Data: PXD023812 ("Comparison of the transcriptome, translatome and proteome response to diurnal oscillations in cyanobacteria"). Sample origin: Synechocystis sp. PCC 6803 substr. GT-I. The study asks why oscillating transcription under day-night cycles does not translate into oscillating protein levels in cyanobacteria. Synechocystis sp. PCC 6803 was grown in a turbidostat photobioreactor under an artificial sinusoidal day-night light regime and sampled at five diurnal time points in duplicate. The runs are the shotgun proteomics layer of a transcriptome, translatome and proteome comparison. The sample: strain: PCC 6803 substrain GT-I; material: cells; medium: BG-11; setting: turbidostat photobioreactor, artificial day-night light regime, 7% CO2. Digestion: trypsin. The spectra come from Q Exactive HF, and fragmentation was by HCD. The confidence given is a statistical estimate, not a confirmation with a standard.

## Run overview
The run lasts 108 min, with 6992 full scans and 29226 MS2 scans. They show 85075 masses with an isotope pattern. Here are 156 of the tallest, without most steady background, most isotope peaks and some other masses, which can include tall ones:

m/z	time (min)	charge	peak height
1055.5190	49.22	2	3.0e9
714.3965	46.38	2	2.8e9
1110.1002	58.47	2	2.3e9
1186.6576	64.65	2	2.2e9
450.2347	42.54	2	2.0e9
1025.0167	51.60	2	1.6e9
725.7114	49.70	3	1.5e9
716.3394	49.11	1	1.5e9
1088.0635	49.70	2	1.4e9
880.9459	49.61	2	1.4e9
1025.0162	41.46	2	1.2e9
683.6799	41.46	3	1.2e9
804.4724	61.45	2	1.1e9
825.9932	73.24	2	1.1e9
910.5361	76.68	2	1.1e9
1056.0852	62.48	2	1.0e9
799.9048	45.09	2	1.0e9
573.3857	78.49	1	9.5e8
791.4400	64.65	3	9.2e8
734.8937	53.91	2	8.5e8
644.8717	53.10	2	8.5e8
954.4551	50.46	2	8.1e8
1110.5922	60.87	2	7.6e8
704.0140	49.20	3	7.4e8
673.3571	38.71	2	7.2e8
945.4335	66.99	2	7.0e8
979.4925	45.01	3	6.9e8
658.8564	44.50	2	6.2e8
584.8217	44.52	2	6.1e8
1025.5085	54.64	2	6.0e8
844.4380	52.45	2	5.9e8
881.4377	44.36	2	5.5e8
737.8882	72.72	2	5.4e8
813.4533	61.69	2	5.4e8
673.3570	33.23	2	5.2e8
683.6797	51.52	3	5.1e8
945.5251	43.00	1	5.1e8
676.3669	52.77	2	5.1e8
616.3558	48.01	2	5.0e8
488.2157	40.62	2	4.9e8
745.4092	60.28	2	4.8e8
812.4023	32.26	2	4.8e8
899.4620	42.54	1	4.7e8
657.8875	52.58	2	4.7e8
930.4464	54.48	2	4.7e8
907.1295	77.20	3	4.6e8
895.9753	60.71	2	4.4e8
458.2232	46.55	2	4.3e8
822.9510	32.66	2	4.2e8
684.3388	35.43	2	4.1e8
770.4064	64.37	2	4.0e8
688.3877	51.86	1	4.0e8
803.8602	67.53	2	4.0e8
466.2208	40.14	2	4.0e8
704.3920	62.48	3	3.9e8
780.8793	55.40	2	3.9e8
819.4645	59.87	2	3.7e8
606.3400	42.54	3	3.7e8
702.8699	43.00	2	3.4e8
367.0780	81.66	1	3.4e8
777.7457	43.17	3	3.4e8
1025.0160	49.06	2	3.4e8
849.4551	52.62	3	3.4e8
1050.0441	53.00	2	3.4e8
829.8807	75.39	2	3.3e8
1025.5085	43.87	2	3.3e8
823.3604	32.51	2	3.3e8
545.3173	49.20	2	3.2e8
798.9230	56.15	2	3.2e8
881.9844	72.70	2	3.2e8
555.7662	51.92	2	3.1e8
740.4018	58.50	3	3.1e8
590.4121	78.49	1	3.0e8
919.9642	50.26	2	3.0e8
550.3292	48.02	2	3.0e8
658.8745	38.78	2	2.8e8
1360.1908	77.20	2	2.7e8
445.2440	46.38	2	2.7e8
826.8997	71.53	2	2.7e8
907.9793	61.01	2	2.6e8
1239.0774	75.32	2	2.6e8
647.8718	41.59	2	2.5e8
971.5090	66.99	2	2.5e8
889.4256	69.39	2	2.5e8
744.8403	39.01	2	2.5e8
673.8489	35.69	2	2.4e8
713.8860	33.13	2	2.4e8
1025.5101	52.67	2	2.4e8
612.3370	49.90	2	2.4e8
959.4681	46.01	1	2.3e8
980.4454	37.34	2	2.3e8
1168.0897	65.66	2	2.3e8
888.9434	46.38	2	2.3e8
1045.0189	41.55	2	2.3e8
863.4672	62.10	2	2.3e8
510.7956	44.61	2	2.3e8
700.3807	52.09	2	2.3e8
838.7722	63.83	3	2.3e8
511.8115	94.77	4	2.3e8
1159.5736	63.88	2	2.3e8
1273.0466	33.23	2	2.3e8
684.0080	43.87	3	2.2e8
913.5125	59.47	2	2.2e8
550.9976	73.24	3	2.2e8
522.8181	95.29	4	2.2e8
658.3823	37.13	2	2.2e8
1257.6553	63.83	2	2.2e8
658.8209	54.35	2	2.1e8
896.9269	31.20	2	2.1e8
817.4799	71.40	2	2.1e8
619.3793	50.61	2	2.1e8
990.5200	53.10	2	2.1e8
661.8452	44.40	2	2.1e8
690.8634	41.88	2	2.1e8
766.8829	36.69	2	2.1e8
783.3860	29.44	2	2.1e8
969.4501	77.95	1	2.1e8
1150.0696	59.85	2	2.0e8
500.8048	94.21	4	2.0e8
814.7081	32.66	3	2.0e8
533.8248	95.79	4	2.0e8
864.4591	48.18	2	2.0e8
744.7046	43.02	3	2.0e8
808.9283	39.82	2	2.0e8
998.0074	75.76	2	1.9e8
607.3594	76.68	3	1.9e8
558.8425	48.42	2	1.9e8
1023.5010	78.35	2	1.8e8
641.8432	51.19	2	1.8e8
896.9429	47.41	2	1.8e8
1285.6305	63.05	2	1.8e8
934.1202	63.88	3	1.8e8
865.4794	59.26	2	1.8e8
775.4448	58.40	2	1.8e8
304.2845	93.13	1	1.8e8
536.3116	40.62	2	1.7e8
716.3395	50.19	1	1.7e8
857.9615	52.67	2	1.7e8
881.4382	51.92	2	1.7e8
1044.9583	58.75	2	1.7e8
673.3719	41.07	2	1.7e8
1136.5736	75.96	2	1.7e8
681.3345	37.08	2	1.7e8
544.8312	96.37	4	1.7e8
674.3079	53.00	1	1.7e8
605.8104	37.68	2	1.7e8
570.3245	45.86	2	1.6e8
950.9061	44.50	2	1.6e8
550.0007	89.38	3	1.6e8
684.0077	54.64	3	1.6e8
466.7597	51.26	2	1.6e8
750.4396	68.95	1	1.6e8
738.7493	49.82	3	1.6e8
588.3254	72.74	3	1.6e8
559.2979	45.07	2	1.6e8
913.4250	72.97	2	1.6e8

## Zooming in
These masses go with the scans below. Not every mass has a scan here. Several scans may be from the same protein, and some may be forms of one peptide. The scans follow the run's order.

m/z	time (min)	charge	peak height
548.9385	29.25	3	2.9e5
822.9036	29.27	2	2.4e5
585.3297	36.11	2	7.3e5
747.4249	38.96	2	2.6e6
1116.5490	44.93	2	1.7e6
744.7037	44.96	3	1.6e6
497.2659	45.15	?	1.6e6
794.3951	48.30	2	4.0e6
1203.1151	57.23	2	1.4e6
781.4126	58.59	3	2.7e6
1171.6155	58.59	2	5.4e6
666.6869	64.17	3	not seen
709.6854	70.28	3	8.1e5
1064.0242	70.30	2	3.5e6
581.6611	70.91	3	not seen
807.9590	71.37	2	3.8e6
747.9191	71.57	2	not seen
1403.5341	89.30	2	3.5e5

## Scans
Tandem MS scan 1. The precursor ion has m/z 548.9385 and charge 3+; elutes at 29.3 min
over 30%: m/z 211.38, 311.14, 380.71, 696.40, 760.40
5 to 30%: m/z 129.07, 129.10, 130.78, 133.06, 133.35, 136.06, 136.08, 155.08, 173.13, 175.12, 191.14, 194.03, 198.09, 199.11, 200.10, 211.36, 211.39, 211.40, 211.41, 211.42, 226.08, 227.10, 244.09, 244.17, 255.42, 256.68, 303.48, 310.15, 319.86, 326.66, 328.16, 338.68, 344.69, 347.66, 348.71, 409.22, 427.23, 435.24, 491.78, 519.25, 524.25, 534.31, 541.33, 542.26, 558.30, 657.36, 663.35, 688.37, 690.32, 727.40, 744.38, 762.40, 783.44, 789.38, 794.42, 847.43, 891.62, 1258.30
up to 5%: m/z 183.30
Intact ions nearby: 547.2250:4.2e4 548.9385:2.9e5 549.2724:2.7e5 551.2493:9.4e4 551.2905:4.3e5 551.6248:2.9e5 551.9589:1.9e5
First choice: QAQVDQQSPEVLM[Oxidation]R [high]
From: Slr1276 protein (slr1276, P74188)
Matched peaks: 175.12 = y(1); 200.10 = b(2); 310.15 = b(3)-H2O; 311.14 = b(3)-NH3; 328.16 = b(3); 348.71 = y(6)-CH4SO++; 380.71 = y(6)++; 409.22 = b(4)-H2O; 427.23 = b(4); 435.24 = y(3); 524.25 = b(5)-H2O; 534.31 = y(4); 542.26 = b(5); 663.35 = y(5); 696.40 = y(6)-CH4SO; 760.40 = y(6); 783.44 = y(7)-CH4SO; 847.43 = y(7)

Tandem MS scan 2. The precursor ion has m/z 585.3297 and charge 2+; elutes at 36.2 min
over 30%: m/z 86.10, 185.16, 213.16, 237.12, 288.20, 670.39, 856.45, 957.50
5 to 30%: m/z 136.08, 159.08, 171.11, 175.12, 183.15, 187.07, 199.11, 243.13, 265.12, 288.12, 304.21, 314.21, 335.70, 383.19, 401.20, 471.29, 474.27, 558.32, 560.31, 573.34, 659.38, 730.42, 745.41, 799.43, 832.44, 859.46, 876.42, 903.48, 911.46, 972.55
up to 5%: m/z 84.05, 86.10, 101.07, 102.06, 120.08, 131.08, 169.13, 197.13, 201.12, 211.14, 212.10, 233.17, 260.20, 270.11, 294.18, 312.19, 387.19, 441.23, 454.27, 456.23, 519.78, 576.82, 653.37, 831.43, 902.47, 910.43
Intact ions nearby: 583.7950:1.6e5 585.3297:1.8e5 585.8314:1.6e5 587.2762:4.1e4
First choice: LVTGEPVADLR [high]
From: 3-phosphoshikimate 1-carboxyvinyltransferase (aroA, Q59975)
Matched peaks: 84.05 = immonium E-H2O; 86.10 = immonium L/I; 102.06 = immonium E; 131.08 = internal TG-CO; 159.08 = internal TG; 169.13 = internal PV-CO; 171.11 = internal VA; 175.12 = y(1); 185.16 = a(2); 187.07 = internal GE; 197.13 = internal PV; 201.12 = internal VT; 213.16 = b(2); 270.11 = internal TGE-H2O; 288.12 = internal TGE; 288.20 = y(2); 314.21 = b(3); 335.70 = y(6)++; 383.19 = internal GEPV; 387.19 = internal VTGE; 474.27 = y(4); 519.78 = y(10)-H2O++; 573.34 = y(5); 653.37 = y(6)-NH3; 670.39 = y(6); 799.43 = y(7); 856.45 = y(8); 957.50 = y(9)
Likely also present: TYASWSPNIK [z=2] - 260.20 = y(2); 265.12 = b(2); 471.29 = y(4); 558.32 = y(5); 831.43 = y(7); 902.47 = y(8)

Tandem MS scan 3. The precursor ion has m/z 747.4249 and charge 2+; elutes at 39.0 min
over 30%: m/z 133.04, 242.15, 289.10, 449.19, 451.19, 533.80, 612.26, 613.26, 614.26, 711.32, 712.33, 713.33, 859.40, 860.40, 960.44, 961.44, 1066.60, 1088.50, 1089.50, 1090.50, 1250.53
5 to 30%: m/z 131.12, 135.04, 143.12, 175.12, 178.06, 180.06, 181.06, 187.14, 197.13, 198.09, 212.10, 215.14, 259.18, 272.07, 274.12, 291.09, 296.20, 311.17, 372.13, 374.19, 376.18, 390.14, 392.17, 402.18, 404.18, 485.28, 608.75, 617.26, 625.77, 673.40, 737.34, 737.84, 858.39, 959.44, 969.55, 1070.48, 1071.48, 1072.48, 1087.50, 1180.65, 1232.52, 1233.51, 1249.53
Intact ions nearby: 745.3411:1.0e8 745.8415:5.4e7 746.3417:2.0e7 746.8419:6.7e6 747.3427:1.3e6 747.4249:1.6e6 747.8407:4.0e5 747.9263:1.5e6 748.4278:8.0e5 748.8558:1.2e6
First choice: LTVNPPAQGVALTGR [fairly high]
From: 3-phosphoshikimate 1-carboxyvinyltransferase (aroA, Q59975)
Matched peaks: 175.12 = y(1); 187.14 = a(2); 197.13 = b(2)-H2O; 215.14 = b(2); 296.20 = b(3)-H2O; 485.28 = y(10)++; 533.80 = y(11)++; 673.40 = y(7); 969.55 = y(10); 1066.60 = y(11); 1180.65 = y(12)

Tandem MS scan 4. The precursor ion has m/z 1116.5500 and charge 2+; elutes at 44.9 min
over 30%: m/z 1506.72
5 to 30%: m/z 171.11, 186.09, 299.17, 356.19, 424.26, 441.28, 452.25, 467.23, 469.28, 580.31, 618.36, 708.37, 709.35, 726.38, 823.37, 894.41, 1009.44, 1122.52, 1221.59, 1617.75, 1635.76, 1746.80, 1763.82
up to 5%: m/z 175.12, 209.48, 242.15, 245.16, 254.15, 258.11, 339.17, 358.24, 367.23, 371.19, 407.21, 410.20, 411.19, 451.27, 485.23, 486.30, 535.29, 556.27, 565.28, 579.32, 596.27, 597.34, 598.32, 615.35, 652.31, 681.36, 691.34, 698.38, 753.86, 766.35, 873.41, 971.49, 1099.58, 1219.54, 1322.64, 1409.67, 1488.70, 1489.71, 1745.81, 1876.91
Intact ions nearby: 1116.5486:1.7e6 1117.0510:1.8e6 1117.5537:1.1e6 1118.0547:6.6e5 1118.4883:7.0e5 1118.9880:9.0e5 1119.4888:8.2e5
First choice: GLGQLQEPSTVLDAGNSGTTMR [high]
From: 3-phosphoshikimate 1-carboxyvinyltransferase (aroA, Q59975)
Matched peaks: 171.11 = b(2); 175.12 = y(1); 186.09 = internal GQ; 242.15 = internal QL; 258.11 = internal QE; 299.17 = internal LGQ; 339.17 = b(4)-NH3; 356.19 = b(4); 371.19 = internal LQE; 407.21 = y(3); 441.28 = a(5); 451.27 = b(5)-H2O; 452.25 = b(5)-NH3; 469.28 = b(5); 565.28 = y(5); 579.32 = b(6)-H2O; 580.31 = b(6)-NH3; 597.34 = b(6); 652.31 = y(6); 698.38 = a(7); 708.37 = b(7)-H2O; 709.35 = b(7)-NH3; 726.38 = b(7); 753.86 = y(15)++; 766.35 = y(7); 823.37 = y(8); 873.41 = y(17)-H2O++; 894.41 = y(9); 1009.44 = y(10); 1122.52 = y(11); 1221.59 = y(12); 1322.64 = y(13); 1409.67 = y(14); 1488.70 = y(15)-H2O; 1489.71 = y(15)-NH3; 1506.72 = y(15); 1617.75 = y(16)-H2O; 1635.76 = y(16); 1745.81 = y(17)-H2O; 1746.80 = y(17)-NH3; 1763.82 = y(17); 1876.91 = y(18)

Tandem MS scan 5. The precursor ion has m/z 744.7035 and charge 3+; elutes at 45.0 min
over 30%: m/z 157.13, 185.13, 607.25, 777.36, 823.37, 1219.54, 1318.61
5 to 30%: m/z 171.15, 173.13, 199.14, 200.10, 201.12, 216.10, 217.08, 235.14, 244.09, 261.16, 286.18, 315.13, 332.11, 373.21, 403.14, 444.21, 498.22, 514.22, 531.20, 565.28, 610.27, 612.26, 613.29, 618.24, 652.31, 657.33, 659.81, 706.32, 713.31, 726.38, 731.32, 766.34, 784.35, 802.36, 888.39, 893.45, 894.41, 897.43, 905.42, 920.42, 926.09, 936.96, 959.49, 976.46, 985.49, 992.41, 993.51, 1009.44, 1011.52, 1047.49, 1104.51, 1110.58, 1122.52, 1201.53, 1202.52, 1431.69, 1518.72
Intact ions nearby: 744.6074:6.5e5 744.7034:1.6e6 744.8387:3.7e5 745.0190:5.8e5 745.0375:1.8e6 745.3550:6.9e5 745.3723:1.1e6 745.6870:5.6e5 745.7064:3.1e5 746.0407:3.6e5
Same neutral mass as scan 4, at another charge and at about the same time. Recurring here: that scan's b(7), y(5), y(6), y(7), y(8), y(9), y(10) and y(11).
First choice: GLGQLQEPSTVLDAGNSGTTMR [fairly high]
From: 3-phosphoshikimate 1-carboxyvinyltransferase (aroA, Q59975)
Matched peaks: 565.28 = y(5); 652.31 = y(6); 726.38 = b(7); 766.34 = y(7); 823.37 = y(8); 894.41 = y(9); 992.41 = y(10)-NH3; 993.51 = b(10)-H2O; 1009.44 = y(10); 1011.52 = b(10); 1104.51 = y(11)-H2O; 1110.58 = b(11); 1122.52 = y(11)

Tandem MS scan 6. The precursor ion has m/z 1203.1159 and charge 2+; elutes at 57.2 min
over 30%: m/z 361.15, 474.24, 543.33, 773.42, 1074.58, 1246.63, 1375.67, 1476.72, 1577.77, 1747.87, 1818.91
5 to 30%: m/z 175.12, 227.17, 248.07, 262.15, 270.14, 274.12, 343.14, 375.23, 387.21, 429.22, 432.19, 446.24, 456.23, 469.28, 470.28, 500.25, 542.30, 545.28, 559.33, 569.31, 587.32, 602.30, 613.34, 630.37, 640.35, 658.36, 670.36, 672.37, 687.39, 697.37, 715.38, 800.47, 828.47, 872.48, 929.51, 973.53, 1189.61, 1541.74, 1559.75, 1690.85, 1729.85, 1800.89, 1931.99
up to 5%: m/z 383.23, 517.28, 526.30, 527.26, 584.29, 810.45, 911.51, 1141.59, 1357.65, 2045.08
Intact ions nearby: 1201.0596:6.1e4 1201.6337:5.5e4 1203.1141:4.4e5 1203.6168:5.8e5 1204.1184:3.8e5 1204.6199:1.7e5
First choice: SC[Carbamidomethyl]LLLAGLTTEGDTTVTEPALSR [high]
From: 3-phosphoshikimate 1-carboxyvinyltransferase (aroA, Q59975)
Matched peaks: 175.12 = y(1); 227.17 = internal LL; 248.07 = b(2); 262.15 = y(2); 274.12 = internal C[Carbamidomethyl]L; 343.14 = b(3)-H2O; 361.15 = b(3); 375.23 = y(3); 387.21 = internal C[Carbamidomethyl]LL; 446.24 = a(4); 456.23 = b(4)-H2O; 474.24 = b(4); 526.30 = y(5)-NH3; 543.33 = y(5); 559.33 = a(5); 569.31 = b(5)-H2O; 587.32 = b(5); 630.37 = a(6); 640.35 = b(6)-H2O; 658.36 = b(6); 672.37 = y(6); 687.39 = a(7); 697.37 = b(7)-H2O; 715.38 = b(7); 773.42 = y(7); 800.47 = a(8); 810.45 = b(8)-H2O; 828.47 = b(8); 872.48 = y(8); 911.51 = b(9)-H2O; 929.51 = b(9); 973.53 = y(9); 1074.58 = y(10); 1141.59 = b(11)-H2O; 1189.61 = y(11); 1246.63 = y(12); 1357.65 = y(13)-H2O; 1375.67 = y(13); 1476.72 = y(14); 1559.75 = y(15)-H2O; 1577.77 = y(15); 1690.85 = y(16); 1729.85 = y(17)-H2O; 1747.87 = y(17); 1800.89 = y(18)-H2O; 1818.91 = y(18); 1931.99 = y(19); 2045.08 = y(20)

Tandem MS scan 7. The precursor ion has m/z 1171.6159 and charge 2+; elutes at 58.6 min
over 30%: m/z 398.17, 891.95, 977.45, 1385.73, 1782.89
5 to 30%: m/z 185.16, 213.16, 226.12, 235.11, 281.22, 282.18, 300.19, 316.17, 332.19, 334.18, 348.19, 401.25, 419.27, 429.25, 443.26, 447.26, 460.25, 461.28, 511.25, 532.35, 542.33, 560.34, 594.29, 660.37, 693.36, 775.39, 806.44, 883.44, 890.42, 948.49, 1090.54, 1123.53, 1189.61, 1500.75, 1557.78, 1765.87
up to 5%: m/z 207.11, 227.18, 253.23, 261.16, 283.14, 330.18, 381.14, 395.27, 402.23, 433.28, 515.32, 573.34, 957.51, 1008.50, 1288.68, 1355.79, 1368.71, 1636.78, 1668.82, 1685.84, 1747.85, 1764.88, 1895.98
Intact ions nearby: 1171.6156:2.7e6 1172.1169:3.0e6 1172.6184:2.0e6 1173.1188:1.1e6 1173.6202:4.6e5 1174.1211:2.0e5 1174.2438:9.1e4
First choice: LVSFLPQGDPVVISDDSLGANAK [high]
From: Slr1276 protein (slr1276, P74188)
Matched peaks: 185.16 = a(2); 207.11 = internal SF-CO; 213.16 = b(2); 226.12 = internal PQ; 235.11 = internal SF; 261.16 = internal FL; 282.18 = b(3)-H2O; 283.14 = internal PQG; 300.19 = b(3); 316.17 = internal VSF-H2O; 330.18 = internal SFL-H2O; 332.19 = y(3); 334.18 = internal VSF; 348.19 = internal SFL; 398.17 = internal PQGD; 419.27 = a(4); 429.25 = b(4)-H2O; 447.26 = b(4); 460.25 = y(5); 532.35 = a(5); 542.33 = b(5)-H2O; 560.34 = b(5); 573.34 = y(6); 594.29 = internal PQGDPV; 660.37 = y(7); 775.39 = y(8); 883.44 = y(18)-NH3++; 890.42 = y(9); 891.95 = y(18)++; 948.49 = y(19)++; 957.51 = b(9); 977.45 = y(10); 1090.54 = y(11); 1189.61 = y(12); 1288.68 = y(13); 1368.71 = y(14)-NH3; 1385.73 = y(14); 1500.75 = y(15); 1557.78 = y(16); 1668.82 = y(17)-NH3; 1685.84 = y(17); 1764.88 = y(18)-H2O; 1765.87 = y(18)-NH3; 1782.89 = y(18); 1895.98 = y(19)

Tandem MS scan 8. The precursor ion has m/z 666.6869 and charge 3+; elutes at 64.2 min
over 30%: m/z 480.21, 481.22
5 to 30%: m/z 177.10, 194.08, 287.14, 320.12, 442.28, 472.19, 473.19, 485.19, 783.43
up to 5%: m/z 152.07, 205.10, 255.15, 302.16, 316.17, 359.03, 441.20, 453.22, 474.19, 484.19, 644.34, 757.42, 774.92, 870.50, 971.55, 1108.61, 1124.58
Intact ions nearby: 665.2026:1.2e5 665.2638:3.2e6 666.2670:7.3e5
First choice: GFDLPAFAAHTLLSDPLGR [high]
From: Slr1189 protein (slr1189, P74718)
Matched peaks: 177.10 = a(2); 205.10 = b(2); 320.12 = b(3); 442.28 = y(4); 644.34 = y(6); 757.42 = y(7); 783.43 = y(15)++; 870.50 = y(8); 971.55 = y(9); 1108.61 = y(10)

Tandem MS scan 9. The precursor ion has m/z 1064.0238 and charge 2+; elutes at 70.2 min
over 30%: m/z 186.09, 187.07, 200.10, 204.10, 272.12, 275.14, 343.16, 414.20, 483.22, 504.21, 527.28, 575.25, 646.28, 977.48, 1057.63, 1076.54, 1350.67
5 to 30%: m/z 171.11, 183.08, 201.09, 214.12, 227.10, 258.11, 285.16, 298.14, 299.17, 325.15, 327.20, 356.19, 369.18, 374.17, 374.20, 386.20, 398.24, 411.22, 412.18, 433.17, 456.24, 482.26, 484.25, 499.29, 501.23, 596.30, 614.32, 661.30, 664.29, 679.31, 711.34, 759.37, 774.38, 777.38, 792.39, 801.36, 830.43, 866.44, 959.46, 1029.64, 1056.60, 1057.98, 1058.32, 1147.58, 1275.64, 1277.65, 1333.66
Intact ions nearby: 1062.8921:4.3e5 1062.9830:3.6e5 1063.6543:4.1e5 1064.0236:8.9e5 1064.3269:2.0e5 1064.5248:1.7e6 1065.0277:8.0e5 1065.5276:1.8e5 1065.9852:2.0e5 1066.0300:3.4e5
First choice: AEAAAISYPEFFGTLGQVAQG [high]
From: 3-phosphoshikimate 1-carboxyvinyltransferase (aroA, Q59975)
Matched peaks: 183.08 = b(2)-H2O; 186.09 = y(2)-H2O; 187.07 = y(2)-NH3; 201.09 = b(2); 204.10 = y(2); 214.12 = internal AAA; 258.11 = y(3)-NH3; 272.12 = b(3); 275.14 = y(3); 285.16 = internal GQV; 299.17 = internal LGQ; 325.15 = b(4)-H2O; 327.20 = internal AAAI; 343.16 = b(4); 356.19 = y(4)-H2O; 374.17 = internal PEF; 374.20 = y(4); 386.20 = a(5); 398.24 = internal LGQV; 414.20 = b(5); 499.29 = a(6); 527.28 = b(6); 596.30 = b(7)-H2O; 614.32 = b(7); 679.31 = internal PEFFGT; 759.37 = b(8)-H2O; 777.38 = b(8); 830.43 = y(9); 1333.66 = y(13)-NH3; 1350.67 = y(13)

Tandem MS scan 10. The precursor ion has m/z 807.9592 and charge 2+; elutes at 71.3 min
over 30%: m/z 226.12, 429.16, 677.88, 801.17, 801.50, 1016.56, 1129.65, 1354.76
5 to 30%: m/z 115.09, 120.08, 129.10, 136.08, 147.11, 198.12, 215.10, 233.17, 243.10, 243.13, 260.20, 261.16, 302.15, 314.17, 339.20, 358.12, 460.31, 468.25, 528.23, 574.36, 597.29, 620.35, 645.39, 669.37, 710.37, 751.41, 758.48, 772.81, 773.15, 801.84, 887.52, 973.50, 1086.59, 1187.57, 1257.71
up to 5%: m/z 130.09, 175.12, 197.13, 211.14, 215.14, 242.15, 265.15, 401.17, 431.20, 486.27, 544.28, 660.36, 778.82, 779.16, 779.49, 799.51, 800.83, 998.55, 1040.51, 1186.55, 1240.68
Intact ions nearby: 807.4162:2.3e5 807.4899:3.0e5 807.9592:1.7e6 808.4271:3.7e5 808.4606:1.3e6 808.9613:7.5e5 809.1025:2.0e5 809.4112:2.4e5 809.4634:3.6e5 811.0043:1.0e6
First choice: IFPQLEEIANSLLK [high]
From: CRISPR-associated protein TM1812 (slr7061, Q6ZED7)
Matched peaks: 120.08 = immonium F; 129.10 = y(1)-H2O; 130.09 = y(1)-NH3; 147.11 = y(1); 198.12 = internal PQ-CO; 215.14 = internal LE-CO; 226.12 = internal PQ; 233.17 = a(2); 242.15 = internal QL; 243.13 = internal LE; 260.20 = y(2); 261.16 = b(2); 314.17 = internal EIA; 339.20 = internal PQL; 460.31 = y(4); 468.25 = internal PQLE; 486.27 = b(4); 574.36 = y(5); 597.29 = internal PQLEE; 620.35 = y(11)-H2O++; 645.39 = y(6); 669.37 = y(12)-NH3++; 677.88 = y(12)++; 710.37 = internal PQLEEI; 751.41 = y(13)++; 758.48 = y(7); 887.52 = y(8); 998.55 = y(9)-H2O; 1016.56 = y(9); 1129.65 = y(10); 1240.68 = y(11)-NH3; 1257.71 = y(11); 1354.76 = y(12)

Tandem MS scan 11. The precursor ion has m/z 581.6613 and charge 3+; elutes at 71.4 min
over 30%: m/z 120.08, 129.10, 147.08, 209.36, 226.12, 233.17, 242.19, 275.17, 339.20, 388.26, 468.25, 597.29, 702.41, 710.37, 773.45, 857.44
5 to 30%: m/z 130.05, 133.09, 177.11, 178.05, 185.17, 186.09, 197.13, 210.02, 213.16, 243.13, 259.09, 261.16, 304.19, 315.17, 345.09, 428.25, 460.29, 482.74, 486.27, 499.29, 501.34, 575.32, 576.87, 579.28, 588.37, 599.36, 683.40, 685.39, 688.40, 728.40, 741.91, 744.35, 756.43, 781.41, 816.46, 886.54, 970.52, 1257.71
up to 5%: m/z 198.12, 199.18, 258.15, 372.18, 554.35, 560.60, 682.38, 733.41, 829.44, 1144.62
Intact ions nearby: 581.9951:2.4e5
Against scan 10, this peptide measures about 128.06 Da heavier. The peaks in common include that scan's b(2) and b(4). Shifted by that mass: that scan's y(1) to 275.17 (y(2) here), y(2) to 388.26 (y(3) here), y(4) to 588.37 (y(5) here), y(5) to 702.41 (y(6) here), y(6) to 773.45 (y(7) here).
First choice: IFPQLEEIANSLLKQ [high]
From: CRISPR-associated protein TM1812 (slr7061, Q6ZED7)
Matched peaks: 120.08 = immonium F; 130.05 = y(1)-NH3; 147.08 = y(1); 186.09 = internal AN; 198.12 = internal PQ-CO; 226.12 = internal PQ; 233.17 = a(2); 242.19 = internal LK; 243.13 = internal LE; 258.15 = y(2)-NH3; 259.09 = internal EE; 261.16 = b(2); 275.17 = y(2); 315.17 = internal NSL; 339.20 = internal PQL; 372.18 = internal LEE; 388.26 = y(3); 428.25 = internal NSLL; 468.25 = internal PQLE; 486.27 = b(4); 499.29 = y(9)-H2O++; 501.34 = y(4); 588.37 = y(5); 597.29 = internal PQLEE; 599.36 = b(5); 685.39 = y(6)-NH3; 702.41 = y(6); 710.37 = internal PQLEEI; 728.40 = b(6); 741.91 = y(13)++; 756.43 = y(7)-NH3; 773.45 = y(7); 829.44 = a(7); 857.44 = b(7); 886.54 = y(8); 970.52 = b(8); 1144.62 = y(10); 1257.71 = y(11)

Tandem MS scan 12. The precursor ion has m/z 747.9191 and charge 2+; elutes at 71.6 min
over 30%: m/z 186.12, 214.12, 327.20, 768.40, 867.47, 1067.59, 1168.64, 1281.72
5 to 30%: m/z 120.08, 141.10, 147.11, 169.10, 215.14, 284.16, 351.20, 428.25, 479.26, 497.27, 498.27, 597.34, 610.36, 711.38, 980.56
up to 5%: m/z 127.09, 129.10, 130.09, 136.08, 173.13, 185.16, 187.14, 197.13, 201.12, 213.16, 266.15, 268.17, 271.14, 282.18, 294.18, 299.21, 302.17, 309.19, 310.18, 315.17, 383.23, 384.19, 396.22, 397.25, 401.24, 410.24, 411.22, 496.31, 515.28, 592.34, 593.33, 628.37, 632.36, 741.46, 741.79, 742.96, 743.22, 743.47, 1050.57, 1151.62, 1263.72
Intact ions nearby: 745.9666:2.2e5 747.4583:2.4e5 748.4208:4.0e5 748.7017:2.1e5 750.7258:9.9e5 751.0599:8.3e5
First choice: unknown

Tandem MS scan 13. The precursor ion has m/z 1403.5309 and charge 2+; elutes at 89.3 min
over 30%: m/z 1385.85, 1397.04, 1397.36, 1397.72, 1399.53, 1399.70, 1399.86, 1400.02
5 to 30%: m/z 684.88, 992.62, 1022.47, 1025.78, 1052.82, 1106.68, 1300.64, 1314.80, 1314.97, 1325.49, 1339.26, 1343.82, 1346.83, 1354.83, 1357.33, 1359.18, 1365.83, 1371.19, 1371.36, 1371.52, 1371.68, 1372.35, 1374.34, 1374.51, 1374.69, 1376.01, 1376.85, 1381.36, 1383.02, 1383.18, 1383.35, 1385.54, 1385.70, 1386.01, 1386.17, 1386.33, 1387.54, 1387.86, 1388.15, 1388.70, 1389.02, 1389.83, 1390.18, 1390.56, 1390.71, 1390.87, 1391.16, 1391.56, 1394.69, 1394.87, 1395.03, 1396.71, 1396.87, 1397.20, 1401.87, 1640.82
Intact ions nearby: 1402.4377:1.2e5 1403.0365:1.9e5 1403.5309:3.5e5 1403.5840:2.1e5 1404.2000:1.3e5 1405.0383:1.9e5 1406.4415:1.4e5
First choice: unassigned

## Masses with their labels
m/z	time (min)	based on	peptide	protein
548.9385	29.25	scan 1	QAQVDQQSPEVLM[Oxidation]R	Slr1276 protein (P74188)
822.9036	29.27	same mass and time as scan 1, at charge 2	QAQVDQQSPEVLM[Oxidation]R	Slr1276 protein (P74188)
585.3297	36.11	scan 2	LVTGEPVADLR	aroA
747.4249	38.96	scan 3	LTVNPPAQGVALTGR	aroA
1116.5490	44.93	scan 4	GLGQLQEPSTVLDAGNSGTTMR	aroA
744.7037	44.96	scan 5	GLGQLQEPSTVLDAGNSGTTMR	aroA
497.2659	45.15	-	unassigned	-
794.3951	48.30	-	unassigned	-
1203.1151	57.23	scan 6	SC[Carbamidomethyl]LLLAGLTTEGDTTVTEPALSR	aroA
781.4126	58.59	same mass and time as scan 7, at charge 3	LVSFLPQGDPVVISDDSLGANAK	Slr1276 protein (P74188)
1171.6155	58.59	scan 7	LVSFLPQGDPVVISDDSLGANAK	Slr1276 protein (P74188)
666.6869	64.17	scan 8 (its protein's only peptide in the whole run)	GFDLPAFAAHTLLSDPLGR	Slr1189 protein (P74718) (rests on one peptide)
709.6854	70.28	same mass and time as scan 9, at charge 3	AEAAAISYPEFFGTLGQVAQG	aroA
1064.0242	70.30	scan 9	AEAAAISYPEFFGTLGQVAQG	aroA
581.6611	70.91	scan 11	IFPQLEEIANSLLKQ	CRISPR-associated protein TM1812 (Q6ZED7)
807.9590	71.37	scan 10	IFPQLEEIANSLLK	CRISPR-associated protein TM1812 (Q6ZED7)
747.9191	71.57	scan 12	unassigned	-
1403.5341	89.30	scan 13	unassigned	-

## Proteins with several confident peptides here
- Scans 1 and 7: 2 peptides of Slr1276 protein (slr1276, P74188). These scans cover residues 76-89 and 136-158 of its 275 residues.
- Scans 2, 3, 4, 5, 6 and 9: 5 peptides of 3-phosphoshikimate 1-carboxyvinyltransferase (aroA, Q59975). These scans cover residues 15-29, 92-113, 188-210, 302-312 and 427-447 of its 447 residues.
- Scans 10 and 11: 2 peptides of CRISPR-associated protein TM1812 (slr7061, Q6ZED7). These scans cover residues 408-422 of its 422 residues.